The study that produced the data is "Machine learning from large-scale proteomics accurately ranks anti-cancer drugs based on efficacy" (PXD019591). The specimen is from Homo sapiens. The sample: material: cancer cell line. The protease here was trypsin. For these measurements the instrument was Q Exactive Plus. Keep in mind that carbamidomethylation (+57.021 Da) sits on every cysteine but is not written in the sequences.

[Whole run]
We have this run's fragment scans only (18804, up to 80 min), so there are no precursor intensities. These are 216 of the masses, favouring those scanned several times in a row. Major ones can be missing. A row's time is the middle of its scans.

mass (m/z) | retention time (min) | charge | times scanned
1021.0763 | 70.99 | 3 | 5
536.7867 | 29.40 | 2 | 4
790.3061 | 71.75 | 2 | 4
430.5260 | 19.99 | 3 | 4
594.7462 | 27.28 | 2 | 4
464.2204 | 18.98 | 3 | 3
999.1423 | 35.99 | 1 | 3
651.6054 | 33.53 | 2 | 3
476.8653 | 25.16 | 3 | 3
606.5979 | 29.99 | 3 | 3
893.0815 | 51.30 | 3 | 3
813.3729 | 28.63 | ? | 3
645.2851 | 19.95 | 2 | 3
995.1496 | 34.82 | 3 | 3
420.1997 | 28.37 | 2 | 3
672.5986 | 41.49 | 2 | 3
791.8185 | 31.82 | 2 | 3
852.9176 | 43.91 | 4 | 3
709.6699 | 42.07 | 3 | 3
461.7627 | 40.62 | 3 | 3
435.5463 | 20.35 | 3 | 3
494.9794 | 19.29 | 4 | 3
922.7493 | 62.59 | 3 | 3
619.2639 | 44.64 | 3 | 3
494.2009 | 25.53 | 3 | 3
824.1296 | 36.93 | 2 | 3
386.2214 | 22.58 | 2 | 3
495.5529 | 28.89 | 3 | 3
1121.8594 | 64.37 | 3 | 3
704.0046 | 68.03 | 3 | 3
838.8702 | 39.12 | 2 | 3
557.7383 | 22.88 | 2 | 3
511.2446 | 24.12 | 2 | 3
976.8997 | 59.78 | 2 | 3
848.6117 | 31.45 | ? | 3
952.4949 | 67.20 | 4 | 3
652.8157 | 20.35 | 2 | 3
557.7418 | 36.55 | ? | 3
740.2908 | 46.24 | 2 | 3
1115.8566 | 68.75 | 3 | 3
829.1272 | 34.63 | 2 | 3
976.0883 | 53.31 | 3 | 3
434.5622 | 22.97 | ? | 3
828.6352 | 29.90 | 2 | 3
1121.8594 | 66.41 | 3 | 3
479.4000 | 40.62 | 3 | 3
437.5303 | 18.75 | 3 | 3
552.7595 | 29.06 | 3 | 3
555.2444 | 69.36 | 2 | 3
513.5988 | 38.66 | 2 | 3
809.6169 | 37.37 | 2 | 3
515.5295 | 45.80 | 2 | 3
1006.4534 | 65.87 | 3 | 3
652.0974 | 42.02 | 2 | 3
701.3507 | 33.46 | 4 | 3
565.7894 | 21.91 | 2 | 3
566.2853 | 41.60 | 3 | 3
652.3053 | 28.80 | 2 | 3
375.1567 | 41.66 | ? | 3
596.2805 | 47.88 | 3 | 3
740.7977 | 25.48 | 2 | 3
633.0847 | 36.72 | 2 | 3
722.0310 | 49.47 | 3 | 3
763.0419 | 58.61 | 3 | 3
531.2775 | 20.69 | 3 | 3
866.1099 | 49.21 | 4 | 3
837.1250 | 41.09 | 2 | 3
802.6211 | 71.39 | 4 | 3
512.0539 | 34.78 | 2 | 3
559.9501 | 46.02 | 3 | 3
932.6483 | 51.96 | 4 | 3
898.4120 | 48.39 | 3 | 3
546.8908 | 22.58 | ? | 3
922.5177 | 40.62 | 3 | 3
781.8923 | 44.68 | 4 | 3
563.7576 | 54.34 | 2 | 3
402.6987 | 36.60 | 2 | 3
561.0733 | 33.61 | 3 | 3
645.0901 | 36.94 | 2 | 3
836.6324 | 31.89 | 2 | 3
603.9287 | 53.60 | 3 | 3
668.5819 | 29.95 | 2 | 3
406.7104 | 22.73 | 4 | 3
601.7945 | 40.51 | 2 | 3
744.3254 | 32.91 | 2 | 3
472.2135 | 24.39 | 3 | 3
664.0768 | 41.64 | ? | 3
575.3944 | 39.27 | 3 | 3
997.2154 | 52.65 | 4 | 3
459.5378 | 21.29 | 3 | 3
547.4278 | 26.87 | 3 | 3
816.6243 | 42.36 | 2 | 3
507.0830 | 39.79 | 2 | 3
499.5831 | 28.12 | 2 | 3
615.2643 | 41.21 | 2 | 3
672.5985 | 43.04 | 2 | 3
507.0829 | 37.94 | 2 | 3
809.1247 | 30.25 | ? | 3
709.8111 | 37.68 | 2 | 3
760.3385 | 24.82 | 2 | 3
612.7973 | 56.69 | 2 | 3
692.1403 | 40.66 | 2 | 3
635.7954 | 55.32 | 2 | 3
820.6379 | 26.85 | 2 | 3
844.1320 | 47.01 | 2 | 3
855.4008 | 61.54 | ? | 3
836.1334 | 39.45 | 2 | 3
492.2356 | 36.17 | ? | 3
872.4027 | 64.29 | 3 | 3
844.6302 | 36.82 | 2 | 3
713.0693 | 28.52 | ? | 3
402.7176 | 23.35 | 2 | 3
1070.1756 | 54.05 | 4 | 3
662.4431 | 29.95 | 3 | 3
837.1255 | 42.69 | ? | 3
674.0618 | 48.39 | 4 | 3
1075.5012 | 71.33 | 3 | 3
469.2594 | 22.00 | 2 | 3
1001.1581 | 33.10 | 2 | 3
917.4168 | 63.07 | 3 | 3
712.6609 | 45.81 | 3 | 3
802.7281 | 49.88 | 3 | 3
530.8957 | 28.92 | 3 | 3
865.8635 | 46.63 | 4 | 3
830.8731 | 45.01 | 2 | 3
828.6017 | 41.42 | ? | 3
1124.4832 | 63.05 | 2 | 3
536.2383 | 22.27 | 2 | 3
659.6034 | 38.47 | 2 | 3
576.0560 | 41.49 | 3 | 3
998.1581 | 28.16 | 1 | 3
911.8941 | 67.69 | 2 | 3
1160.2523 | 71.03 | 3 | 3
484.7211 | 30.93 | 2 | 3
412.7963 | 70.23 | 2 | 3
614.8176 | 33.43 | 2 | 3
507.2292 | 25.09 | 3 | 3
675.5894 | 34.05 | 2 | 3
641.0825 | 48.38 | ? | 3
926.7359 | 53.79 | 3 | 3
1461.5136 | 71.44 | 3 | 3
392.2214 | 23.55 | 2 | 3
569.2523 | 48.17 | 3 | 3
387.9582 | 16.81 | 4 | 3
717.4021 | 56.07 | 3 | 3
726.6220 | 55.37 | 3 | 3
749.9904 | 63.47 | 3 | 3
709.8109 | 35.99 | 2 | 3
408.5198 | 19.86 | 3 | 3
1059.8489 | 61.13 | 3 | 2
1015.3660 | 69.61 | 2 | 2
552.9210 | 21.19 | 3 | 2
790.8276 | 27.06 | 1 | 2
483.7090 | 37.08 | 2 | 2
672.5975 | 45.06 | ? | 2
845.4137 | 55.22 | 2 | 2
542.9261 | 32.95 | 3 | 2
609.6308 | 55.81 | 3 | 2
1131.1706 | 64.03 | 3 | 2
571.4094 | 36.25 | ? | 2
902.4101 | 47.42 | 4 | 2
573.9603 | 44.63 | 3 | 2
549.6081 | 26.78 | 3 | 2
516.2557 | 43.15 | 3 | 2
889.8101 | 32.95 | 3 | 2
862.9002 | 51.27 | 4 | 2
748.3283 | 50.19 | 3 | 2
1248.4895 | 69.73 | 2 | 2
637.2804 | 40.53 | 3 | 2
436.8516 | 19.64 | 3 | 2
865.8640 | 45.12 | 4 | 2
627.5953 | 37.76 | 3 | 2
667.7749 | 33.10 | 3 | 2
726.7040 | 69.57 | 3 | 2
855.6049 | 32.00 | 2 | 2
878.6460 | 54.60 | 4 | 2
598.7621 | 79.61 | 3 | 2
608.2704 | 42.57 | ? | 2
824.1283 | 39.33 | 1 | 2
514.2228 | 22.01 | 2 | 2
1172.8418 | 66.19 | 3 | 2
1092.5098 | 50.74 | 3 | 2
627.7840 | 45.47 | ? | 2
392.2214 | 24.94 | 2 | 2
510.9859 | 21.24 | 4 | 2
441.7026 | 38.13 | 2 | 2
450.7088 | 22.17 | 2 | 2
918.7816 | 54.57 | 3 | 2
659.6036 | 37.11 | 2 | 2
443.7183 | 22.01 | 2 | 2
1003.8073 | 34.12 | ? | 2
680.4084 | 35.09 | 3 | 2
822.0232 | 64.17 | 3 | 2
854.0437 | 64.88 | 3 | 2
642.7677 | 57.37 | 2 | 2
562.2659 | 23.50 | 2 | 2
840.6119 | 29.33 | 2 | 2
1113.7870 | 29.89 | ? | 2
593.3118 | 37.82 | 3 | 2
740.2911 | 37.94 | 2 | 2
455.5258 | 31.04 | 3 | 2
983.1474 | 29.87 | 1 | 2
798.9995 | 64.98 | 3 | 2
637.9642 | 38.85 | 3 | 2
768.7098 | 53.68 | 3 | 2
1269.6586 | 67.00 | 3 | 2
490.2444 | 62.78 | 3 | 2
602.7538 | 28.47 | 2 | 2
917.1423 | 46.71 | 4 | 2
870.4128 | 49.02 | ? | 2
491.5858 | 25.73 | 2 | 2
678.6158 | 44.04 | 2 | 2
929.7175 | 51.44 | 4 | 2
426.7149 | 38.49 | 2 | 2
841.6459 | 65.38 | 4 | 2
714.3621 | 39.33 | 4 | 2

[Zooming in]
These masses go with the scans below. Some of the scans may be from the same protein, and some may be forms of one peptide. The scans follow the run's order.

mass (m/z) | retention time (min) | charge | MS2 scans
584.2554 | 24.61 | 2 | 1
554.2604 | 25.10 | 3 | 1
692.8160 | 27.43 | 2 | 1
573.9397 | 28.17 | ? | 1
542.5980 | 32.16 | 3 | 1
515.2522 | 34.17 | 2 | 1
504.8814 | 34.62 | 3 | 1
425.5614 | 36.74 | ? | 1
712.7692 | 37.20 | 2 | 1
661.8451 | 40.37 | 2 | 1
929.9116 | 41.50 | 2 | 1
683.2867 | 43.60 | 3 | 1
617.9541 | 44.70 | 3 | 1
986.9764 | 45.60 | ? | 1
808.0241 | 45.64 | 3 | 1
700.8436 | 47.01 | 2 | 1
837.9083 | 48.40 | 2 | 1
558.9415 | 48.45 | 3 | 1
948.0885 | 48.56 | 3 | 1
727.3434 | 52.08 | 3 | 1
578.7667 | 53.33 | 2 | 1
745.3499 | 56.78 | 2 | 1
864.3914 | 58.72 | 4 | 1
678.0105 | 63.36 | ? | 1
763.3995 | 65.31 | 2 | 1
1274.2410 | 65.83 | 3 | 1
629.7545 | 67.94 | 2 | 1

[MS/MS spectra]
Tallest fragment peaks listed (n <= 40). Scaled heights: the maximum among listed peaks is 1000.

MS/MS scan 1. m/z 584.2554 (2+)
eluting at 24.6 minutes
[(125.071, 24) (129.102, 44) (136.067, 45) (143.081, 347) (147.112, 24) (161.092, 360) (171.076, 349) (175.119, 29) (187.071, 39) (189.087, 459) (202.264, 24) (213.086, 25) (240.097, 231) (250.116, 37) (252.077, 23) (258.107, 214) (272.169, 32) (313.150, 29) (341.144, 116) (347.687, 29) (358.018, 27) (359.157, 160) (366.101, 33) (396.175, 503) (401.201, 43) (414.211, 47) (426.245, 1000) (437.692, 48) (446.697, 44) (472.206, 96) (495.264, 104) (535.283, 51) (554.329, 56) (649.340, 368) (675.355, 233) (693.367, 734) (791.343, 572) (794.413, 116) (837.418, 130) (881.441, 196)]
Top hit: STSTPTS(ph)PGPR
Reliability: 98%
From: Ataxin-2-like protein (ATXN2L, Q8WWM7)
Fragment ions:
[(125.071, 24) [?] (129.102, 44) [?] (136.067, 45) [?] (143.081, 347) [?] (147.112, 24) [?] (161.092, 360) [a2] (171.076, 349) [b2-H2O] (175.119, 29) [y1] (187.071, 39) [?] (189.087, 459) [b2] (202.264, 24) [?] (213.086, 25) [?] (240.097, 231) [?] (250.116, 37) [?] (252.077, 23) [?] (258.107, 214) [b3-H2O] (272.169, 32) [y2] (313.150, 29) [?] (341.144, 116) [?] (347.687, 29) [?] (358.018, 27) [?] (359.157, 160) [b4-H2O] (366.101, 33) [?] (396.175, 503) [y7(2+)] (401.201, 43) [?] (414.211, 47) [?] (426.245, 1000) [y4] (437.692, 48) [y8-H2O(2+)] (446.697, 44) [y8(2+)] (472.206, 96) [?] (495.264, 104) [y5-H3PO4] (535.283, 51) [?] (554.329, 56) [?] (649.340, 368) [?] (675.355, 233) [?] (693.367, 734) [y7-H3PO4] (791.343, 572) [y7] (794.413, 116) [y8-H3PO4] (837.418, 130) [?] (881.441, 196) [y9-H3PO4]]

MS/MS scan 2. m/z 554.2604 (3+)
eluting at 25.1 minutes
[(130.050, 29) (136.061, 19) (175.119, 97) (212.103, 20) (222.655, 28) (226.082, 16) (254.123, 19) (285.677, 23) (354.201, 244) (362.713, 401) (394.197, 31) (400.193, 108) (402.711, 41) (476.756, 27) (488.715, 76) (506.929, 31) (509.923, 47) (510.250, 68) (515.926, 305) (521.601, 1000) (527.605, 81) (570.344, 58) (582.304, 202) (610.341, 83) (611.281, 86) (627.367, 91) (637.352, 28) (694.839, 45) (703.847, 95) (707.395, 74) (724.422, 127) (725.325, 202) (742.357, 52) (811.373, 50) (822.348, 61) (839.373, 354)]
Top hit: (ac)-SNRPNNNPGGS(ph)LRR
Reliability: 99%
From: E3 ubiquitin-protein ligase TRIP12 (TRIP12, Q14669)
Fragment ions:
[(130.050, 29) [b1] (136.061, 19) [?] (175.119, 97) [y1] (212.103, 20) [internal PN] (222.655, 28) [y3(2+)] (226.082, 16) [b2-H2O] (254.123, 19) [?] (285.677, 23) [y5-H3PO4(2+)] (354.201, 244) [?] (362.713, 401) [y7-H3PO4(2+)] (394.197, 31) [?] (400.193, 108) [b3] (402.711, 41) [?] (476.756, 27) [y9-H3PO4(2+)] (488.715, 76) [b9-NH3(2+)] (506.929, 31) [?] (509.923, 47) [?] (510.250, 68) [?] (515.926, 305) [?] (521.601, 1000) [prec-H3PO4(3+)] (527.605, 81) [?] (570.344, 58) [y5-H3PO4] (582.304, 202) [y11-H3PO4(2+)] (610.341, 83) [?] (611.281, 86) [b5] (627.367, 91) [y6-H3PO4] (637.352, 28) [?] (694.839, 45) [b13-H3PO4(2+)] (703.847, 95) [?] (707.395, 74) [?] (724.422, 127) [y7-H3PO4] (725.325, 202) [b6] (742.357, 52) [?] (811.373, 50) [a7] (822.348, 61) [b7-NH3] (839.373, 354) [b7]]

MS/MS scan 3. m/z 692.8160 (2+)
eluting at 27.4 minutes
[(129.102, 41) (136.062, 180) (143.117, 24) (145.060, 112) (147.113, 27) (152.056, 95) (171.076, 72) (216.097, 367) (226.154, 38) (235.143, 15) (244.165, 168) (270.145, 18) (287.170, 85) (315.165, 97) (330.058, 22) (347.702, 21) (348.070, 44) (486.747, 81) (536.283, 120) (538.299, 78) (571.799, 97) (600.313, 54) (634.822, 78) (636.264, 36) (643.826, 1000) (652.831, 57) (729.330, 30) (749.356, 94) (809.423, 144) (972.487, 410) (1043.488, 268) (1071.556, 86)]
Top hit: SGAVYDRPGAS(ph)PK
Reliability: 99%
From: Nuclear pore complex protein Nup160 (NUP160, Q12769)
Fragment ions:
[(129.102, 41) [y1-H2O] (136.062, 180) [?] (143.117, 24) [?] (145.060, 112) [b2] (147.113, 27) [y1] (152.056, 95) [?] (171.076, 72) [?] (216.097, 367) [b3] (226.154, 38) [y2-H2O] (235.143, 15) [?] (244.165, 168) [y2] (270.145, 18) [?] (287.170, 85) [a4] (315.165, 97) [b4] (330.058, 22) [?] (347.702, 21) [y7-H3PO4(2+)] (348.070, 44) [?] (486.747, 81) [y9-H3PO4(2+)] (536.283, 120) [y10-H3PO4(2+)] (538.299, 78) [y6-H3PO4] (571.799, 97) [y11-H3PO4(2+)] (600.313, 54) [y12-H3PO4(2+)] (634.822, 78) [?] (636.264, 36) [?] (643.826, 1000) [prec-H3PO4(2+)] (652.831, 57) [?] (729.330, 30) [?] (749.356, 94) [b7] (809.423, 144) [y8-H3PO4] (972.487, 410) [y9-H3PO4] (1043.488, 268) [b11-H3PO4] (1071.556, 86) [y10-H3PO4]]

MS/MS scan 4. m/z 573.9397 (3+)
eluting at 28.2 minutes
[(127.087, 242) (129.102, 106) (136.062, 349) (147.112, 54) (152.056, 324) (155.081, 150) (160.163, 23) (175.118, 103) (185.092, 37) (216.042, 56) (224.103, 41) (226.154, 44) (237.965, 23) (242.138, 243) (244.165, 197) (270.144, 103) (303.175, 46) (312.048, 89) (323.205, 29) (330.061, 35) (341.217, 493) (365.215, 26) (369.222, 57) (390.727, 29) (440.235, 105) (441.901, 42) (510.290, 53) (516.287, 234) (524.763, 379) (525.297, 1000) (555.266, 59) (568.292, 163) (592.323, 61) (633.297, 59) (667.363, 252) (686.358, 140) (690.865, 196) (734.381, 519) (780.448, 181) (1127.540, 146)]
Top hit: GPSGS(ph)ASSRPGVSATPPK
Reliability: 70%
Other contenders: GPSGSASSRPGVS(ph)ATPPK, probability 10%; GPSGSASSRPGVSAT(ph)PPK, probability 5%
From: Microtubule-associated protein 1S (MAP1S, Q66K74)
Fragment ions (top candidate):
[(127.087, 242) [a2] (129.102, 106) [y1-H2O] (136.062, 349) [?] (147.112, 54) [y1] (152.056, 324) [?] (155.081, 150) [b2] (160.163, 23) [?] (175.118, 103) [?] (185.092, 37) [?] (216.042, 56) [?] (224.103, 41) [b3-H2O] (226.154, 44) [y2-H2O] (237.965, 23) [?] (242.138, 243) [?] (244.165, 197) [y2] (270.144, 103) [internal ATP] (303.175, 46) [?] (312.048, 89) [?] (323.205, 29) [y3-H2O] (330.061, 35) [?] (341.217, 493) [y3] (365.215, 26) [?] (369.222, 57) [?] (390.727, 29) [?] (440.235, 105) [?] (441.901, 42) [?] (510.290, 53) [?] (516.287, 234) [?] (524.763, 379) [?] (525.297, 1000) [?] (555.266, 59) [b13-H3PO4(2+)] (568.292, 163) [?] (592.323, 61) [y12(2+)] (633.297, 59) [?] (667.363, 252) [?] (686.358, 140) [?] (690.865, 196) [y15-H3PO4(2+)] (734.381, 519) [y16-H3PO4(2+)] (780.448, 181) [?] (1127.540, 146) [?]]

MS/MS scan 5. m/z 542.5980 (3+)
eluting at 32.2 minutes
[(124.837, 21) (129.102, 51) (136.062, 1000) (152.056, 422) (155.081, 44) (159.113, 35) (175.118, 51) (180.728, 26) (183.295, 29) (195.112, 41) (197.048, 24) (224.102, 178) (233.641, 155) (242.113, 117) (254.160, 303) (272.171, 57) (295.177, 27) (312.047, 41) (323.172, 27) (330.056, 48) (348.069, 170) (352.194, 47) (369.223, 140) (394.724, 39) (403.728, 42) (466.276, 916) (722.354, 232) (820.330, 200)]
Top hit: RPS(ph)VNGEPGSVPPPR
Reliability: 90%
From: EH domain-binding protein 1-like protein 1 (EHBP1L1, Q8N3D4)
Fragment ions:
[(124.837, 21) [?] (129.102, 51) [?] (136.062, 1000) [?] (152.056, 422) [?] (155.081, 44) [internal PG] (159.113, 35) [?] (175.118, 51) [y1] (180.728, 26) [?] (183.295, 29) [?] (195.112, 41) [internal PP] (197.048, 24) [?] (224.102, 178) [internal PGS-H2O] (233.641, 155) [y4(2+)] (242.113, 117) [internal PGS] (254.160, 303) [b2] (272.171, 57) [y2] (295.177, 27) [?] (312.047, 41) [?] (323.172, 27) [?] (330.056, 48) [?] (348.069, 170) [?] (352.194, 47) [y3-NH3] (369.223, 140) [y3] (394.724, 39) [y8-H2O(2+)] (403.728, 42) [y8(2+)] (466.276, 916) [y4] (722.354, 232) [b7-H3PO4] (820.330, 200) [b7]]

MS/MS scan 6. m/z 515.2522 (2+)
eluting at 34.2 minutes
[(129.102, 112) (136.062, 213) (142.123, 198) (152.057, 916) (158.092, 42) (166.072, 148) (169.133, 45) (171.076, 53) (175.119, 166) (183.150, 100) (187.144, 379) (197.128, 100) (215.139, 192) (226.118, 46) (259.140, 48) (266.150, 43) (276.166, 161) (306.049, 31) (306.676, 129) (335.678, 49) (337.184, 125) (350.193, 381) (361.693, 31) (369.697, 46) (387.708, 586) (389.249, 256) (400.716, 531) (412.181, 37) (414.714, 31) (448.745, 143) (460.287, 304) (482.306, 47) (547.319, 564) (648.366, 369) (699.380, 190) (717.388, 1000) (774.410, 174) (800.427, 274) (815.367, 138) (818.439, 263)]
Top hit: LTS(ph)TSAITR
Reliability: 99%
From: Phosphofurin acidic cluster sorting protein 1 (PACS1, Q6VY07)
Fragment ions:
[(129.102, 112) [?] (136.062, 213) [?] (142.123, 198) [?] (152.057, 916) [?] (158.092, 42) [y1-NH3] (166.072, 148) [?] (169.133, 45) [?] (171.076, 53) [?] (175.119, 166) [y1] (183.150, 100) [?] (187.144, 379) [a2] (197.128, 100) [b2-H2O] (215.139, 192) [b2] (226.118, 46) [?] (259.140, 48) [y2-NH3] (266.150, 43) [?] (276.166, 161) [y2] (306.049, 31) [?] (306.676, 129) [?] (335.678, 49) [?] (337.184, 125) [?] (350.193, 381) [?] (361.693, 31) [?] (369.697, 46) [?] (387.708, 586) [?] (389.249, 256) [y3] (400.716, 531) [?] (412.181, 37) [?] (414.714, 31) [?] (448.745, 143) [?] (460.287, 304) [y4] (482.306, 47) [?] (547.319, 564) [y5] (648.366, 369) [y6] (699.380, 190) [?] (717.388, 1000) [y7-H3PO4] (774.410, 174) [?] (800.427, 274) [?] (815.367, 138) [y7] (818.439, 263) [y8-H3PO4]]

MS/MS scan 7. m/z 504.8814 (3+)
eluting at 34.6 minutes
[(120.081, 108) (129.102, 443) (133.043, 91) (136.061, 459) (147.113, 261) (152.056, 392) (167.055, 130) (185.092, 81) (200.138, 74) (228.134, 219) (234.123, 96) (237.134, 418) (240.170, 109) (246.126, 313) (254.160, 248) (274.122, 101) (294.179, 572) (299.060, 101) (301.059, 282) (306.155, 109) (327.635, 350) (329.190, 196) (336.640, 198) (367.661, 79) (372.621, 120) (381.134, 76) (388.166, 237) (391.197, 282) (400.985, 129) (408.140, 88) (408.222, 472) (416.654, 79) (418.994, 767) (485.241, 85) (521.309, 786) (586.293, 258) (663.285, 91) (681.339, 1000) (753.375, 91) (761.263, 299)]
Top hit: VHS(ph)ENNACINFK
Reliability: 99%
From: Cyclin-dependent kinase 14 (CDK14, O94921)
Fragment ions:
[(120.081, 108) [F immonium] (129.102, 443) [y1-H2O] (133.043, 91) [C(cam) immonium] (136.061, 459) [?] (147.113, 261) [y1] (152.056, 392) [?] (167.055, 130) [?] (185.092, 81) [?] (200.138, 74) [internal IN-CO] (228.134, 219) [internal IN] (234.123, 96) [?] (237.134, 418) [b2] (240.170, 109) [?] (246.126, 313) [internal CI-CO] (254.160, 248) [?] (274.122, 101) [internal CI] (294.179, 572) [y2] (299.060, 101) [?] (301.059, 282) [?] (306.155, 109) [b3-H3PO4] (327.635, 350) [?] (329.190, 196) [?] (336.640, 198) [?] (367.661, 79) [b7-H3PO4(2+)] (372.621, 120) [b6-NH3(2+)] (381.134, 76) [b6(2+)] (388.166, 237) [internal CIN] (391.197, 282) [y3-NH3] (400.985, 129) [?] (408.140, 88) [b7-NH3(2+)] (408.222, 472) [y3] (416.654, 79) [b7(2+)] (418.994, 767) [?] (485.241, 85) [?] (521.309, 786) [y4] (586.293, 258) [?] (663.285, 91) [b6-H3PO4] (681.339, 1000) [y5] (753.375, 91) [?] (761.263, 299) [b6]]

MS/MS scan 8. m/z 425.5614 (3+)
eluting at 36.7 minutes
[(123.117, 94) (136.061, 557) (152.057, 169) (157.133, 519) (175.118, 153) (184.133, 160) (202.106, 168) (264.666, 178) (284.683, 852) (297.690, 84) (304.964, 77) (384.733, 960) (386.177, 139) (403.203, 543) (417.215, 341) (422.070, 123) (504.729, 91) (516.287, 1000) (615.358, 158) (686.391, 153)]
Top hit: AISSTEAVLNNR
Reliability: 90%
From: Isoform 3 of RNA-binding protein 26 (RBM26, Q5T8P6-3) (or a close relative)
Fragment ions:
[(123.117, 94) [?] (136.061, 557) [?] (152.057, 169) [?] (157.133, 519) [a2] (175.118, 153) [y1] (184.133, 160) [?] (202.106, 168) [y3(2+)] (264.666, 178) [?] (284.683, 852) [?] (297.690, 84) [?] (304.964, 77) [?] (384.733, 960) [?] (386.177, 139) [y3-NH3] (403.203, 543) [y3] (417.215, 341) [?] (422.070, 123) [?] (504.729, 91) [?] (516.287, 1000) [y4] (615.358, 158) [y5] (686.391, 153) [y6]]

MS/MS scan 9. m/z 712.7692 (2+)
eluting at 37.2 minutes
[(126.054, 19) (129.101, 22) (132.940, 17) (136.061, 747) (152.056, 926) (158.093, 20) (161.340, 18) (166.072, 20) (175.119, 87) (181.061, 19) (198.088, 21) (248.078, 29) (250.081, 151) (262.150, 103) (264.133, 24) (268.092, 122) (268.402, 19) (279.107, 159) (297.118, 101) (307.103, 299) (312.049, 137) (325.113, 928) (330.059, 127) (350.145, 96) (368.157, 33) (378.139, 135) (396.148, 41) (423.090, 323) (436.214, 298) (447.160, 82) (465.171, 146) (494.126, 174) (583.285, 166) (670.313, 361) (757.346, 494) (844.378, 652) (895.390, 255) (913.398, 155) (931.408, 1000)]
Top hit: (pyro)-QS(ph)SGASSSSFSSSR
Reliability: 55%
Other contenders: (pyro)-QSS(ph)GASSSSFSSSR, probability 40%
From: ATP-dependent RNA helicase DDX3X (DDX3X, O00571)
Fragment ions (top candidate):
[(126.054, 19) [?] (129.101, 22) [?] (132.940, 17) [?] (136.061, 747) [?] (152.056, 926) [?] (158.093, 20) [y1-NH3] (161.340, 18) [?] (166.072, 20) [?] (175.119, 87) [y1] (181.061, 19) [b2-H3PO4] (198.088, 21) [?] (248.078, 29) [?] (250.081, 151) [?] (262.150, 103) [y2] (264.133, 24) [?] (268.092, 122) [b3-H3PO4] (268.402, 19) [?] (279.107, 159) [?] (297.118, 101) [?] (307.103, 299) [?] (312.049, 137) [?] (325.113, 928) [b4-H3PO4] (330.059, 127) [?] (350.145, 96) [?] (368.157, 33) [?] (378.139, 135) [?] (396.148, 41) [b5-H3PO4] (423.090, 323) [b4] (436.214, 298) [y4] (447.160, 82) [?] (465.171, 146) [?] (494.126, 174) [b5] (583.285, 166) [y5] (670.313, 361) [y6] (757.346, 494) [y7] (844.378, 652) [y8] (895.390, 255) [?] (913.398, 155) [y9-H2O] (931.408, 1000) [y9]]

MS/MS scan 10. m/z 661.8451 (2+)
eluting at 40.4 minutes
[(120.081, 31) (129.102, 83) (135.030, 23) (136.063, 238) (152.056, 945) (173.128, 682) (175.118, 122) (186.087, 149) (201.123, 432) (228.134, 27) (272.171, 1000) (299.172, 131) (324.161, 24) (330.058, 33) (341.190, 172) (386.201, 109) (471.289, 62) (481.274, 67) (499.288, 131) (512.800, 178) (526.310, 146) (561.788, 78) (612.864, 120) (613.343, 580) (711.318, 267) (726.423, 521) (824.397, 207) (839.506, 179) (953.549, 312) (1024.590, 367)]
Top hit: TVANLLSGKS(ph)PR
Reliability: 99%
From: Treacle protein (TCOF1, Q13428)
Fragment ions:
[(120.081, 31) [?] (129.102, 83) [?] (135.030, 23) [?] (136.063, 238) [?] (152.056, 945) [?] (173.128, 682) [a2] (175.118, 122) [y1] (186.087, 149) [internal AN] (201.123, 432) [b2] (228.134, 27) [internal NL] (272.171, 1000) [y2] (299.172, 131) [internal ANL] (324.161, 24) [?] (330.058, 33) [?] (341.190, 172) [y3-H3PO4] (386.201, 109) [b4] (471.289, 62) [a5] (481.274, 67) [b5-H2O] (499.288, 131) [b5] (512.800, 178) [y10-H3PO4(2+)] (526.310, 146) [y5-H3PO4] (561.788, 78) [y10(2+)] (612.864, 120) [prec-H3PO4(2+)] (613.343, 580) [y6-H3PO4] (711.318, 267) [y6] (726.423, 521) [y7-H3PO4] (824.397, 207) [y7] (839.506, 179) [y8-H3PO4] (953.549, 312) [b10-H3PO4] (1024.590, 367) [y10-H3PO4]]

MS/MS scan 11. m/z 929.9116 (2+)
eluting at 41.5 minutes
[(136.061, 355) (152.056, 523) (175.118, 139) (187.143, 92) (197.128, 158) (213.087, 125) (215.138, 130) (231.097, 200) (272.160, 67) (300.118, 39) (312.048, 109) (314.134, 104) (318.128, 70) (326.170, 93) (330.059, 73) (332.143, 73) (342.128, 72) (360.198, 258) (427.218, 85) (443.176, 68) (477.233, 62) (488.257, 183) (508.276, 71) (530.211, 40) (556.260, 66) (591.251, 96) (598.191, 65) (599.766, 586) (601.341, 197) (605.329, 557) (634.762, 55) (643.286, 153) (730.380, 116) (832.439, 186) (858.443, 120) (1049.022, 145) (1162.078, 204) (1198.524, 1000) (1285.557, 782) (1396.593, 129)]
Top hit: ITETESPY(ph)QELQGQR
Reliability: 99%
From: TYRO protein tyrosine kinase-binding protein (TYROBP, O43914)
Fragment ions:
[(136.061, 355) [?] (152.056, 523) [?] (175.118, 139) [y1] (187.143, 92) [a2] (197.128, 158) [b2-H2O] (213.087, 125) [internal TE-H2O] (215.138, 130) [b2] (231.097, 200) [internal TE] (272.160, 67) [?] (300.118, 39) [internal TES-H2O] (312.048, 109) [?] (314.134, 104) [internal ESP] (318.128, 70) [internal TES] (326.170, 93) [b3-H2O] (330.059, 73) [?] (332.143, 73) [internal TET] (342.128, 72) [?] (360.198, 258) [y3] (427.218, 85) [b4-H2O] (443.176, 68) [?] (477.233, 62) [?] (488.257, 183) [y4] (508.276, 71) [?] (530.211, 40) [?] (556.260, 66) [b5-H2O] (591.251, 96) [y9-NH3(2+)] (598.191, 65) [internal PY(ph)QE] (599.766, 586) [y9(2+)] (601.341, 197) [y5] (605.329, 557) [?] (634.762, 55) [y10-NH3(2+)] (643.286, 153) [y10(2+)] (730.380, 116) [y6] (832.439, 186) [?] (858.443, 120) [y7] (1049.022, 145) [?] (1162.078, 204) [?] (1198.524, 1000) [y9] (1285.557, 782) [y10] (1396.593, 129) [y11-H2O]]

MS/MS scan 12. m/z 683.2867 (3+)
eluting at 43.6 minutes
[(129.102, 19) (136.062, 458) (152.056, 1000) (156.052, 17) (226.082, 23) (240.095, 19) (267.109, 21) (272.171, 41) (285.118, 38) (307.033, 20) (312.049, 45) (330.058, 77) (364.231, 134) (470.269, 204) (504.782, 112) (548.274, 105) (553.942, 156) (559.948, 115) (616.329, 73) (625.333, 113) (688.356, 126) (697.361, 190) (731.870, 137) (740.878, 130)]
Top hit: S(ph)SSQSGSGPSS(ph)PDSVLRPR
Reliability: 40%
Other contenders: SS(ph)SQSGSGPSS(ph)PDSVLRPR, probability 30%; SSS(ph)QSGSGPSS(ph)PDSVLRPR, probability 20%
From: Leucine-rich repeat and calponin homology domain-containing protein 4 (LRCH4, O75427)
Fragment ions (top candidate):
[(129.102, 19) [?] (136.062, 458) [?] (152.056, 1000) [?] (156.052, 17) [?] (226.082, 23) [?] (240.095, 19) [?] (267.109, 21) [?] (272.171, 41) [y2] (285.118, 38) [?] (307.033, 20) [?] (312.049, 45) [?] (330.058, 77) [?] (364.231, 134) [y6(2+)] (470.269, 204) [y8(2+)] (504.782, 112) [y9-H3PO4(2+)] (548.274, 105) [?] (553.942, 156) [?] (559.948, 115) [?] (616.329, 73) [?] (625.333, 113) [y12-H3PO4(2+)] (688.356, 126) [?] (697.361, 190) [y14-H3PO4(2+)] (731.870, 137) [?] (740.878, 130) [y15-H3PO4(2+)]]

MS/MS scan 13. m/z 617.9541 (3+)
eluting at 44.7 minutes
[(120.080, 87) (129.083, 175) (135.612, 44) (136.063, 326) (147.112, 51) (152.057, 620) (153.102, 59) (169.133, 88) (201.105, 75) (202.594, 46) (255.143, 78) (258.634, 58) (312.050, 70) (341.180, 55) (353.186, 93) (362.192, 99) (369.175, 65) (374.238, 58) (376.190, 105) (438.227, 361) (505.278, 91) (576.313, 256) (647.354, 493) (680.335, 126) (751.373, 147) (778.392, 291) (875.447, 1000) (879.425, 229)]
Top hit: GS(ph)KPVGDGAQPMAAMGGLK
Reliability: 99%
From: Non-receptor tyrosine-protein kinase TYK2 (TYK2, P29597)
Fragment ions:
[(120.080, 87) [?] (129.083, 175) [?] (135.612, 44) [?] (136.063, 326) [?] (147.112, 51) [y1] (152.057, 620) [?] (153.102, 59) [?] (169.133, 88) [?] (201.105, 75) [?] (202.594, 46) [?] (255.143, 78) [b3-H3PO4] (258.634, 58) [?] (312.050, 70) [?] (341.180, 55) [?] (353.186, 93) [?] (362.192, 99) [?] (369.175, 65) [internal PVGD] (374.238, 58) [y4] (376.190, 105) [b9-H3PO4(2+)] (438.227, 361) [y9(2+)] (505.278, 91) [y5] (576.313, 256) [y6] (647.354, 493) [y7] (680.335, 126) [b8-H3PO4] (751.373, 147) [b9-H3PO4] (778.392, 291) [y8] (875.447, 1000) [y9] (879.425, 229) [b10-H3PO4]]

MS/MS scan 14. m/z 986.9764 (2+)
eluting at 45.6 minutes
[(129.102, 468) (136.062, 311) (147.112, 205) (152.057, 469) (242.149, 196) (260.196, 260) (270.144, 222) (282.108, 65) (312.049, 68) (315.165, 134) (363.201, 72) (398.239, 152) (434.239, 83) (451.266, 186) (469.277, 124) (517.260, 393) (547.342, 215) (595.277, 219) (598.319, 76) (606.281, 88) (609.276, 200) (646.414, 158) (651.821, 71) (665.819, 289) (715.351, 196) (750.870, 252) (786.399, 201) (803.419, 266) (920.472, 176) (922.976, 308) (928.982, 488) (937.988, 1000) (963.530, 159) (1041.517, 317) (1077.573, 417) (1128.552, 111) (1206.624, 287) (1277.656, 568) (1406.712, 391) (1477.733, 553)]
Top hit: S(ph)SLKAEAENTSEVSTVLK
Reliability: 70%
Other contenders: SS(ph)LKAEAENTSEVSTVLK, probability 25%
From: Serine/threonine-protein kinase N1 (PKN1, Q16512)
Fragment ions (top candidate):
[(129.102, 468) [y1-H2O] (136.062, 311) [?] (147.112, 205) [y1] (152.057, 469) [?] (242.149, 196) [?] (260.196, 260) [y2] (270.144, 222) [b3-H3PO4] (282.108, 65) [?] (312.049, 68) [?] (315.165, 134) [?] (363.201, 72) [?] (398.239, 152) [b4-H3PO4] (434.239, 83) [?] (451.266, 186) [?] (469.277, 124) [b5-H3PO4] (517.260, 393) [?] (547.342, 215) [y5] (595.277, 219) [?] (598.319, 76) [b6-H3PO4] (606.281, 88) [?] (609.276, 200) [?] (646.414, 158) [y6] (651.821, 71) [?] (665.819, 289) [?] (715.351, 196) [?] (750.870, 252) [?] (786.399, 201) [?] (803.419, 266) [y15(2+)] (920.472, 176) [?] (922.976, 308) [?] (928.982, 488) [?] (937.988, 1000) [prec-H3PO4(2+)] (963.530, 159) [y9] (1041.517, 317) [?] (1077.573, 417) [y10] (1128.552, 111) [?] (1206.624, 287) [y11] (1277.656, 568) [y12] (1406.712, 391) [y13] (1477.733, 553) [y14]]

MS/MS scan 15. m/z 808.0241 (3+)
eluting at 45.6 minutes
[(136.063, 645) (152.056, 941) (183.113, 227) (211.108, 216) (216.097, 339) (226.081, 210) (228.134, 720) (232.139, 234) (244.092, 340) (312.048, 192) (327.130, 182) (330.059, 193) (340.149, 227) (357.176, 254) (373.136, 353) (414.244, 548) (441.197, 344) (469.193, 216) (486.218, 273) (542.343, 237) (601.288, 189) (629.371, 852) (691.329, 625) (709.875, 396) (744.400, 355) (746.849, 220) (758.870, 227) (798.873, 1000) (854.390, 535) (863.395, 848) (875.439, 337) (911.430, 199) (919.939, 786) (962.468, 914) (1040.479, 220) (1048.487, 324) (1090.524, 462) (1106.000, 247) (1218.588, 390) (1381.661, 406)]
Top hit: INEELESQYQQSMDSKLS(ph)GR
Reliability: 99%
From: Small acidic protein (SMAP, O00193)
Fragment ions:
[(136.063, 645) [?] (152.056, 941) [?] (183.113, 227) [?] (211.108, 216) [b2-NH3] (216.097, 339) [internal SQ] (226.081, 210) [internal NE-H2O] (228.134, 720) [b2] (232.139, 234) [y2] (244.092, 340) [internal NE] (312.048, 192) [?] (327.130, 182) [?] (330.059, 193) [?] (340.149, 227) [b3-NH3] (357.176, 254) [b3] (373.136, 353) [internal NEE] (414.244, 548) [y4-H3PO4] (441.197, 344) [?] (469.193, 216) [b4-NH3] (486.218, 273) [b4] (542.343, 237) [y5-H3PO4] (601.288, 189) [?] (629.371, 852) [y6-H3PO4] (691.329, 625) [y12-H3PO4(2+)] (709.875, 396) [?] (744.400, 355) [y7-H3PO4] (746.849, 220) [?] (758.870, 227) [?] (798.873, 1000) [y14-H3PO4(2+)] (854.390, 535) [?] (863.395, 848) [y15-H3PO4(2+)] (875.439, 337) [y8-H3PO4] (911.430, 199) [?] (919.939, 786) [y16-H3PO4(2+)] (962.468, 914) [y9-H3PO4] (1040.479, 220) [?] (1048.487, 324) [?] (1090.524, 462) [y10-H3PO4] (1106.000, 247) [y19-H3PO4(2+)] (1218.588, 390) [y11-H3PO4] (1381.661, 406) [y12-H3PO4]]

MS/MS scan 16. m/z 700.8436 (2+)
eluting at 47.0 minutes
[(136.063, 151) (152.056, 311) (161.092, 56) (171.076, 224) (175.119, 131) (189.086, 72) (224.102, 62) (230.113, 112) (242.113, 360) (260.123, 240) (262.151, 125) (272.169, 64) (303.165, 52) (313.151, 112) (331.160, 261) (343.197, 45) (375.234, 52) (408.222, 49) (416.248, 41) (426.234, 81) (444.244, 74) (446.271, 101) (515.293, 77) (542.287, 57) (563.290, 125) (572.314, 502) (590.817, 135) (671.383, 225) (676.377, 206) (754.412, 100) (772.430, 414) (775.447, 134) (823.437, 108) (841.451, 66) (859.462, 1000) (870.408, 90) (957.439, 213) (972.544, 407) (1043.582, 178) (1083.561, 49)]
Top hit: TSAALSTVGS(ph)AISR
Reliability: 99%
From: Tumor protein D54 (TPD52L2, O43399)
Fragment ions:
[(136.063, 151) [?] (152.056, 311) [?] (161.092, 56) [a2] (171.076, 224) [b2-H2O] (175.119, 131) [y1] (189.086, 72) [b2] (224.102, 62) [?] (230.113, 112) [internal SAA] (242.113, 360) [b3-H2O] (260.123, 240) [b3] (262.151, 125) [y2] (272.169, 64) [?] (303.165, 52) [a4] (313.151, 112) [b4-H2O] (331.160, 261) [b4] (343.197, 45) [internal SAAL] (375.234, 52) [y3] (408.222, 49) [?] (416.248, 41) [a5] (426.234, 81) [b5-H2O] (444.244, 74) [b5] (446.271, 101) [y4] (515.293, 77) [y5-H3PO4] (542.287, 57) [?] (563.290, 125) [?] (572.314, 502) [y6-H3PO4] (590.817, 135) [?] (671.383, 225) [y7-H3PO4] (676.377, 206) [?] (754.412, 100) [?] (772.430, 414) [y8-H3PO4] (775.447, 134) [?] (823.437, 108) [?] (841.451, 66) [?] (859.462, 1000) [y9-H3PO4] (870.408, 90) [y8] (957.439, 213) [y9] (972.544, 407) [y10-H3PO4] (1043.582, 178) [y11-H3PO4] (1083.561, 49) [?]]

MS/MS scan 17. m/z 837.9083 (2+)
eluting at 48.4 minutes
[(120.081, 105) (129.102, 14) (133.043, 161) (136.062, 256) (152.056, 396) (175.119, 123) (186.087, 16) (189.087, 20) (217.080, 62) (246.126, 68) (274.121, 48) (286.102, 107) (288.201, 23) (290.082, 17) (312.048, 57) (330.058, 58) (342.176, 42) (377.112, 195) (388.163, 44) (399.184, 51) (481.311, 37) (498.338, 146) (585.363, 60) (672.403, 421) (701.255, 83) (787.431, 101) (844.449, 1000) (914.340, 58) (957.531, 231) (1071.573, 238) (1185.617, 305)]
Top hit: SECLNNIGDSSPLIR
Reliability: 99%
From: Transportin-1 (TNPO1, Q92973)
Fragment ions:
[(120.081, 105) [?] (129.102, 14) [?] (133.043, 161) [C(cam) immonium] (136.062, 256) [?] (152.056, 396) [?] (175.119, 123) [y1] (186.087, 16) [?] (189.087, 20) [a2] (217.080, 62) [b2] (246.126, 68) [internal CL-CO] (274.121, 48) [internal CL] (286.102, 107) [?] (288.201, 23) [y2] (290.082, 17) [internal EC] (312.048, 57) [?] (330.058, 58) [?] (342.176, 42) [internal LNN] (377.112, 195) [b3] (388.163, 44) [internal CLN] (399.184, 51) [?] (481.311, 37) [y4-NH3] (498.338, 146) [y4] (585.363, 60) [y5] (672.403, 421) [y6] (701.255, 83) [b6-NH3] (787.431, 101) [y7] (844.449, 1000) [y8] (914.340, 58) [?] (957.531, 231) [y9] (1071.573, 238) [y10] (1185.617, 305) [y11]]

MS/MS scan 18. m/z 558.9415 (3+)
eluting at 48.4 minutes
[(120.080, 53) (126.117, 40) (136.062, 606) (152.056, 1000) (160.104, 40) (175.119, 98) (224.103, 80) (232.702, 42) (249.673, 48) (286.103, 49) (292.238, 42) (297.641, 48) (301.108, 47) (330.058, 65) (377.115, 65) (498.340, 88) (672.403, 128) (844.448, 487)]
The same neutral mass as scan 17, at another charge and at about the same time. Recurring here: that scan's b3, y1, y4, y6 and y8.
Top hit: SECLNNIGDSSPLIR
Reliability: 90%
From: Transportin-1 (TNPO1, Q92973)
Fragment ions:
[(120.080, 53) [?] (126.117, 40) [?] (136.062, 606) [?] (152.056, 1000) [?] (160.104, 40) [?] (175.119, 98) [y1] (224.103, 80) [?] (232.702, 42) [?] (249.673, 48) [y4(2+)] (286.103, 49) [?] (292.238, 42) [?] (297.641, 48) [?] (301.108, 47) [?] (330.058, 65) [?] (377.115, 65) [b3] (498.340, 88) [y4] (672.403, 128) [y6] (844.448, 487) [y8]]

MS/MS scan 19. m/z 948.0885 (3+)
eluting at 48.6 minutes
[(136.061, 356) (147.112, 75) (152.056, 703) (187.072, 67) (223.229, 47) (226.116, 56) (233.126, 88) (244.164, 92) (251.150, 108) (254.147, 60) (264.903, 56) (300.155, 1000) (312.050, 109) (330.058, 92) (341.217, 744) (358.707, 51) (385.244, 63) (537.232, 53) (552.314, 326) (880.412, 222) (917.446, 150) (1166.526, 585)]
Top hit: ADLIPYQDS(ph)PEGPDHSSASSGVPNPPK
Reliability: 80%
From: General transcription factor 3C polypeptide 2 (GTF3C2, Q8WUA4), if the peptide is right
Fragment ions:
[(136.061, 356) [?] (147.112, 75) [y1] (152.056, 703) [?] (187.072, 67) [b2] (223.229, 47) [?] (226.116, 56) [?] (233.126, 88) [?] (244.164, 92) [y2] (251.150, 108) [?] (254.147, 60) [internal GVP] (264.903, 56) [?] (300.155, 1000) [b3] (312.050, 109) [?] (330.058, 92) [?] (341.217, 744) [y3] (358.707, 51) [?] (385.244, 63) [?] (537.232, 53) [?] (552.314, 326) [y5] (880.412, 222) [y18(2+)] (917.446, 150) [?] (1166.526, 585) [y23-H3PO4(2+)]]

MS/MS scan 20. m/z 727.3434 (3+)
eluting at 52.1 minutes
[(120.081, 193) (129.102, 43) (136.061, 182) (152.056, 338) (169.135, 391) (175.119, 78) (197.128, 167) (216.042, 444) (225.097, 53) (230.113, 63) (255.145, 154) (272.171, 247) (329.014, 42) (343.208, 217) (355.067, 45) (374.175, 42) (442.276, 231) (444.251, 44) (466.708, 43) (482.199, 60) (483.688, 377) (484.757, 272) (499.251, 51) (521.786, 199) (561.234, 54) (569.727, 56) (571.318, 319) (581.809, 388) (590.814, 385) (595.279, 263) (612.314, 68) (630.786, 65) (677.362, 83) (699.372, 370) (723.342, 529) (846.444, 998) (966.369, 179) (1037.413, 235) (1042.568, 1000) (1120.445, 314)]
Top hit: HSQELQY(ph)ATPVFQEVAPR
Reliability: 99%
From: Allergin-1 (MILR1, Q7Z6M3)
Fragment ions:
[(120.081, 193) [F immonium] (129.102, 43) [?] (136.061, 182) [?] (152.056, 338) [?] (169.135, 391) [internal PV-CO] (175.119, 78) [y1] (197.128, 167) [internal PV] (216.042, 444) [Y(ph) immonium] (225.097, 53) [b2] (230.113, 63) [?] (255.145, 154) [y2-NH3] (272.171, 247) [y2] (329.014, 42) [?] (343.208, 217) [y3] (355.067, 45) [?] (374.175, 42) [?] (442.276, 231) [y4] (444.251, 44) [?] (466.708, 43) [?] (482.199, 60) [b4] (483.688, 377) [b7(2+)] (484.757, 272) [?] (499.251, 51) [internal QELQ] (521.786, 199) [y9(2+)] (561.234, 54) [?] (569.727, 56) [b9(2+)] (571.318, 319) [y5] (581.809, 388) [?] (590.814, 385) [?] (595.279, 263) [b5] (612.314, 68) [?] (630.786, 65) [?] (677.362, 83) [?] (699.372, 370) [y6] (723.342, 529) [b6] (846.444, 998) [y7] (966.369, 179) [b7] (1037.413, 235) [b8] (1042.568, 1000) [y9] (1120.445, 314) [b9-H2O]]

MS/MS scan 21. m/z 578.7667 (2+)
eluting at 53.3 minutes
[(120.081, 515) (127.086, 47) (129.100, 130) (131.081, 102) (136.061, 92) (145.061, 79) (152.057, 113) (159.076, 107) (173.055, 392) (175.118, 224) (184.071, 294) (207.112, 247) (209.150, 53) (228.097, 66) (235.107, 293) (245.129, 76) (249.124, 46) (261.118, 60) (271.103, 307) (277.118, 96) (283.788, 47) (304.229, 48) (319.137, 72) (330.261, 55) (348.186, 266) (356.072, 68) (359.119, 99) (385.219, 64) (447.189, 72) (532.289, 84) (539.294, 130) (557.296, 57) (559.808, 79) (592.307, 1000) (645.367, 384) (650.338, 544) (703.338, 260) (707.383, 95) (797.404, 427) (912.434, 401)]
Top hit: no peptide assigned

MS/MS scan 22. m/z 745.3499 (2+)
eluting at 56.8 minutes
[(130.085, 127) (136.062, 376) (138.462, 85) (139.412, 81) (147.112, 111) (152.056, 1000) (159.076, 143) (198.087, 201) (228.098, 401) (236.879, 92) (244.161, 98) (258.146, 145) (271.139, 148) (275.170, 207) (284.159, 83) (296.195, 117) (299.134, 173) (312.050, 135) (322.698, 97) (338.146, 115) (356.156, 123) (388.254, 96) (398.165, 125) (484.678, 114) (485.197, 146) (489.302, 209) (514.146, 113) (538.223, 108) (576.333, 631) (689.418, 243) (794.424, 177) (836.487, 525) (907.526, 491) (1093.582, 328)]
Top hit: TGS(ph)AGEAFLSTIQK
Reliability: 98%
From: Isoform 2 of AP-4 complex accessory subunit Tepsin (TEPSIN, Q96N21-2)
Fragment ions:
[(130.085, 127) [y1-NH3] (136.062, 376) [?] (138.462, 85) [?] (139.412, 81) [?] (147.112, 111) [y1] (152.056, 1000) [?] (159.076, 143) [b2] (198.087, 201) [?] (228.098, 401) [b3-H3PO4] (236.879, 92) [?] (244.161, 98) [?] (258.146, 145) [y2-NH3] (271.139, 148) [?] (275.170, 207) [y2] (284.159, 83) [?] (296.195, 117) [?] (299.134, 173) [b4-H3PO4] (312.050, 135) [?] (322.698, 97) [?] (338.146, 115) [?] (356.156, 123) [b5-H3PO4] (388.254, 96) [y3] (398.165, 125) [?] (484.678, 114) [?] (485.197, 146) [b6-H3PO4] (489.302, 209) [y4] (514.146, 113) [?] (538.223, 108) [?] (576.333, 631) [y5] (689.418, 243) [y6] (794.424, 177) [?] (836.487, 525) [y7] (907.526, 491) [y8] (1093.582, 328) [y10]]

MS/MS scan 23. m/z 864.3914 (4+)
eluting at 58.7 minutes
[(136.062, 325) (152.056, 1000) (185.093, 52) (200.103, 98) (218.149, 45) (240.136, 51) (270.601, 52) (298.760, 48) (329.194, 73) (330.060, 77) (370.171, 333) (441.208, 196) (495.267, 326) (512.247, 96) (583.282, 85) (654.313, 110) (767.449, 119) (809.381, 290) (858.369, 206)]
Top hit: (ac)-AAQGAAAAVAAGTSGVAGEGEPGPGENAAAEGTAPS(ph)PGR
Reliability: 60%
From: Histone acetyltransferase KAT8 (KAT8, Q9H7Z6), if the peptide is right
Fragment ions:
[(136.062, 325) [?] (152.056, 1000) [?] (185.093, 52) [b2] (200.103, 98) [internal AQ] (218.149, 45) [?] (240.136, 51) [?] (270.601, 52) [?] (298.760, 48) [?] (329.194, 73) [y3] (330.060, 77) [?] (370.171, 333) [b4] (441.208, 196) [b5] (495.267, 326) [y5-H3PO4] (512.247, 96) [b6] (583.282, 85) [b7] (654.313, 110) [b8] (767.449, 119) [?] (809.381, 290) [y18-H3PO4(2+)] (858.369, 206) [y18(2+)]]

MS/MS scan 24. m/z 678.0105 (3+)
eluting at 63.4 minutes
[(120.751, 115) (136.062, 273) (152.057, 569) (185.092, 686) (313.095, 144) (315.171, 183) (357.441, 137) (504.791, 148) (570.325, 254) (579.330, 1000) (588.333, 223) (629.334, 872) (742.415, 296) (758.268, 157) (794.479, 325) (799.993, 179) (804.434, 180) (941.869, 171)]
Top hit: DPPDPY(ph)VSLLLLPDKNR
Reliability: 30%
Other contenders: DPPDPYVS(ph)LLLLPDKNR, probability 25%
From: Extended synaptotagmin-1 (ESYT1, Q9BSJ8), if the peptide is right
Fragment ions (top candidate):
[(120.751, 115) [?] (136.062, 273) [?] (152.057, 569) [?] (185.092, 686) [a2] (313.095, 144) [?] (315.171, 183) [y5(2+)] (357.441, 137) [?] (504.791, 148) [?] (570.325, 254) [?] (579.330, 1000) [?] (588.333, 223) [?] (629.334, 872) [y5] (742.415, 296) [y6] (758.268, 157) [?] (794.479, 325) [?] (799.993, 179) [?] (804.434, 180) [y13(2+)] (941.869, 171) [?]]

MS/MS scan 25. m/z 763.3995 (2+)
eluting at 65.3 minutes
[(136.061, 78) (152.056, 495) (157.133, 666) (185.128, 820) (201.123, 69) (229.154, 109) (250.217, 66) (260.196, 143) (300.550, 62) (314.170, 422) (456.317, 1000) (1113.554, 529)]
Top hit: ALEVAEY(ph)LTPVLK
Reliability: 60%
Other contenders: ALEVAEYLT(ph)PVLK, probability 25%
From: Ubiquitin-like-conjugating enzyme ATG3 (ATG3, Q9NT62)
Fragment ions (top candidate):
[(136.061, 78) [?] (152.056, 495) [?] (157.133, 666) [a2] (185.128, 820) [b2] (201.123, 69) [?] (229.154, 109) [?] (250.217, 66) [?] (260.196, 143) [y2] (300.550, 62) [?] (314.170, 422) [b3] (456.317, 1000) [y4] (1113.554, 529) [y9]]

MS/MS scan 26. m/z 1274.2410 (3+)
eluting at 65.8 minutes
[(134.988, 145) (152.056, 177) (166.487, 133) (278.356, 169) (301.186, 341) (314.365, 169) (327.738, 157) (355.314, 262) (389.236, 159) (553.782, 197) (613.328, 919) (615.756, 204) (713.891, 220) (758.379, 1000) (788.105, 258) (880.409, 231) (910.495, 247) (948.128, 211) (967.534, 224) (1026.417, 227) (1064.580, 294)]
Top hit: AMVADNSLYDPES(ph)PVTPSTPGSPPVS(ph)PGPLSPGGTPGK
Reliability: 15%
Other contenders: AMVADNSLYDPESPVT(ph)PSTPGSPPVS(ph)PGPLSPGGTPGK, probability 10%; AMVADNSLYDPESPVTPSTPGS(ph)PPVS(ph)PGPLSPGGTPGK, probability 10%; AMVADNSLYDPESPVTPST(ph)PGSPPVS(ph)PGPLSPGGTPGK, probability 5%
From: RELT-like protein 1 (RELL1, Q8IUW5), if the peptide is right
Fragment ions (top candidate):
[(134.988, 145) [?] (152.056, 177) [?] (166.487, 133) [?] (278.356, 169) [?] (301.186, 341) [y3] (314.365, 169) [?] (327.738, 157) [?] (355.314, 262) [?] (389.236, 159) [?] (553.782, 197) [?] (613.328, 919) [y7] (615.756, 204) [?] (713.891, 220) [y16-H3PO4(2+)] (758.379, 1000) [?] (788.105, 258) [?] (880.409, 231) [?] (910.495, 247) [y10] (948.128, 211) [?] (967.534, 224) [?] (1026.417, 227) [?] (1064.580, 294) [y12]]

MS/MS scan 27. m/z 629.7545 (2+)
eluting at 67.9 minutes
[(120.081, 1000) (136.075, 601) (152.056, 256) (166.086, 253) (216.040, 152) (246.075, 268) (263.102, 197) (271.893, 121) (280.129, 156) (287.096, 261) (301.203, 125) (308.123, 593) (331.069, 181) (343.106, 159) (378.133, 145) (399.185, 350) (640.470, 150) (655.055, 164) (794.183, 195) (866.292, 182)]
Top hit: SGYVY(ph)SELNF
Reliability: 60%
Other contenders: SGYVYS(ph)ELNF, probability 25%
From: Allergin-1 (MILR1, Q7Z6M3)
Fragment ions (top candidate):
[(120.081, 1000) [F immonium] (136.075, 601) [Y immonium] (152.056, 256) [?] (166.086, 253) [y1] (216.040, 152) [Y(ph) immonium] (246.075, 268) [?] (263.102, 197) [y2-NH3] (271.893, 121) [?] (280.129, 156) [y2] (287.096, 261) [?] (301.203, 125) [?] (308.123, 593) [b3] (331.069, 181) [internal Y(ph)S] (343.106, 159) [internal VY(ph)] (378.133, 145) [?] (399.185, 350) [?] (640.470, 150) [?] (655.055, 164) [?] (794.183, 195) [?] (866.292, 182) [b7]]

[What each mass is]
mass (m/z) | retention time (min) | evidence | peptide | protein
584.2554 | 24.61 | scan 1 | STSTPTS(ph)PGPR | ATXN2L
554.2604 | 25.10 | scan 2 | (ac)-SNRPNNNPGGS(ph)LRR | TRIP12
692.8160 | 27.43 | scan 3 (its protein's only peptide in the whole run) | SGAVYDRPGAS(ph)PK | NUP160 (rests on one peptide)
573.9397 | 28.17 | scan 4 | GPSGS(ph)ASSRPGVSATPPK (site uncertain) | MAP1S
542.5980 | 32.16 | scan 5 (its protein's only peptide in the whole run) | RPS(ph)VNGEPGSVPPPR | EHBP1L1 (rests on one peptide)
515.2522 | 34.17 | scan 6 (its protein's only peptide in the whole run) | LTS(ph)TSAITR | PACS1 (rests on one peptide)
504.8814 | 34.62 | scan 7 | VHS(ph)ENNACINFK | CDK14
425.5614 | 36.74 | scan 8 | AISSTEAVLNNR | RBM26 (or a close relative)
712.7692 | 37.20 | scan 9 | (pyro)-QS(ph)SGASSSSFSSSR (site uncertain) | DDX3X
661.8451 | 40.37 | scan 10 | TVANLLSGKS(ph)PR | TCOF1
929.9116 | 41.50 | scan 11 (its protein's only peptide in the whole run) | ITETESPY(ph)QELQGQR | TYROBP (rests on one peptide)
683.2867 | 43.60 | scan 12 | S(ph)SSQSGSGPSS(ph)PDSVLRPR (site uncertain) | LRCH4
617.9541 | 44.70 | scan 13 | GS(ph)KPVGDGAQPMAAMGGLK | TYK2
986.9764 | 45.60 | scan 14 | S(ph)SLKAEAENTSEVSTVLK (site uncertain) | PKN1
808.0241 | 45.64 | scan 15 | INEELESQYQQSMDSKLS(ph)GR | SMAP
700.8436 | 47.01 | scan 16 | TSAALSTVGS(ph)AISR | TPD52L2
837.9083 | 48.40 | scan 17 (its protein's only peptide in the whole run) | SECLNNIGDSSPLIR | TNPO1 (rests on one peptide)
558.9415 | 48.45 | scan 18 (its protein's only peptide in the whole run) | SECLNNIGDSSPLIR | TNPO1 (rests on one peptide)
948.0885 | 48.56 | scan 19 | ADLIPYQDS(ph)PEGPDHSSASSGVPNPPK (uncertain) | GTF3C2, if the peptide is right
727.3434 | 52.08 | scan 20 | HSQELQY(ph)ATPVFQEVAPR | MILR1
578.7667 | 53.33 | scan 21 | unassigned | -
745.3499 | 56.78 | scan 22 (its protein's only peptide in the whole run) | TGS(ph)AGEAFLSTIQK | TEPSIN (rests on one peptide)
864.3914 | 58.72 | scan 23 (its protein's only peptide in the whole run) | (ac)-AAQGAAAAVAAGTSGVAGEGEPGPGENAAAEGTAPS(ph)PGR (uncertain) | KAT8, if the peptide is right (rests on one peptide)
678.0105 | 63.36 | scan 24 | DPPDPY(ph)VSLLLLPDKNR (only a guess) | ESYT1, if the peptide is right
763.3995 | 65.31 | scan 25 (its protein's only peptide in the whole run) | ALEVAEY(ph)LTPVLK (site uncertain) | ATG3 (rests on one peptide)
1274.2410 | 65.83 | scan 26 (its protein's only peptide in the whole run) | AMVADNSLYDPES(ph)PVTPSTPGSPPVS(ph)PGPLSPGGTPGK (only a guess) | RELL1, if the peptide is right (rests on one peptide)
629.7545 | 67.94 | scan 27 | SGYVY(ph)SELNF (site uncertain) | MILR1

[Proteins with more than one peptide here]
- Scans 20 and 27: 2 peptides of Allergin-1 (MILR1, Q7Z6M3). These scans cover residues 307-324 and 334-343 of its 343 residues.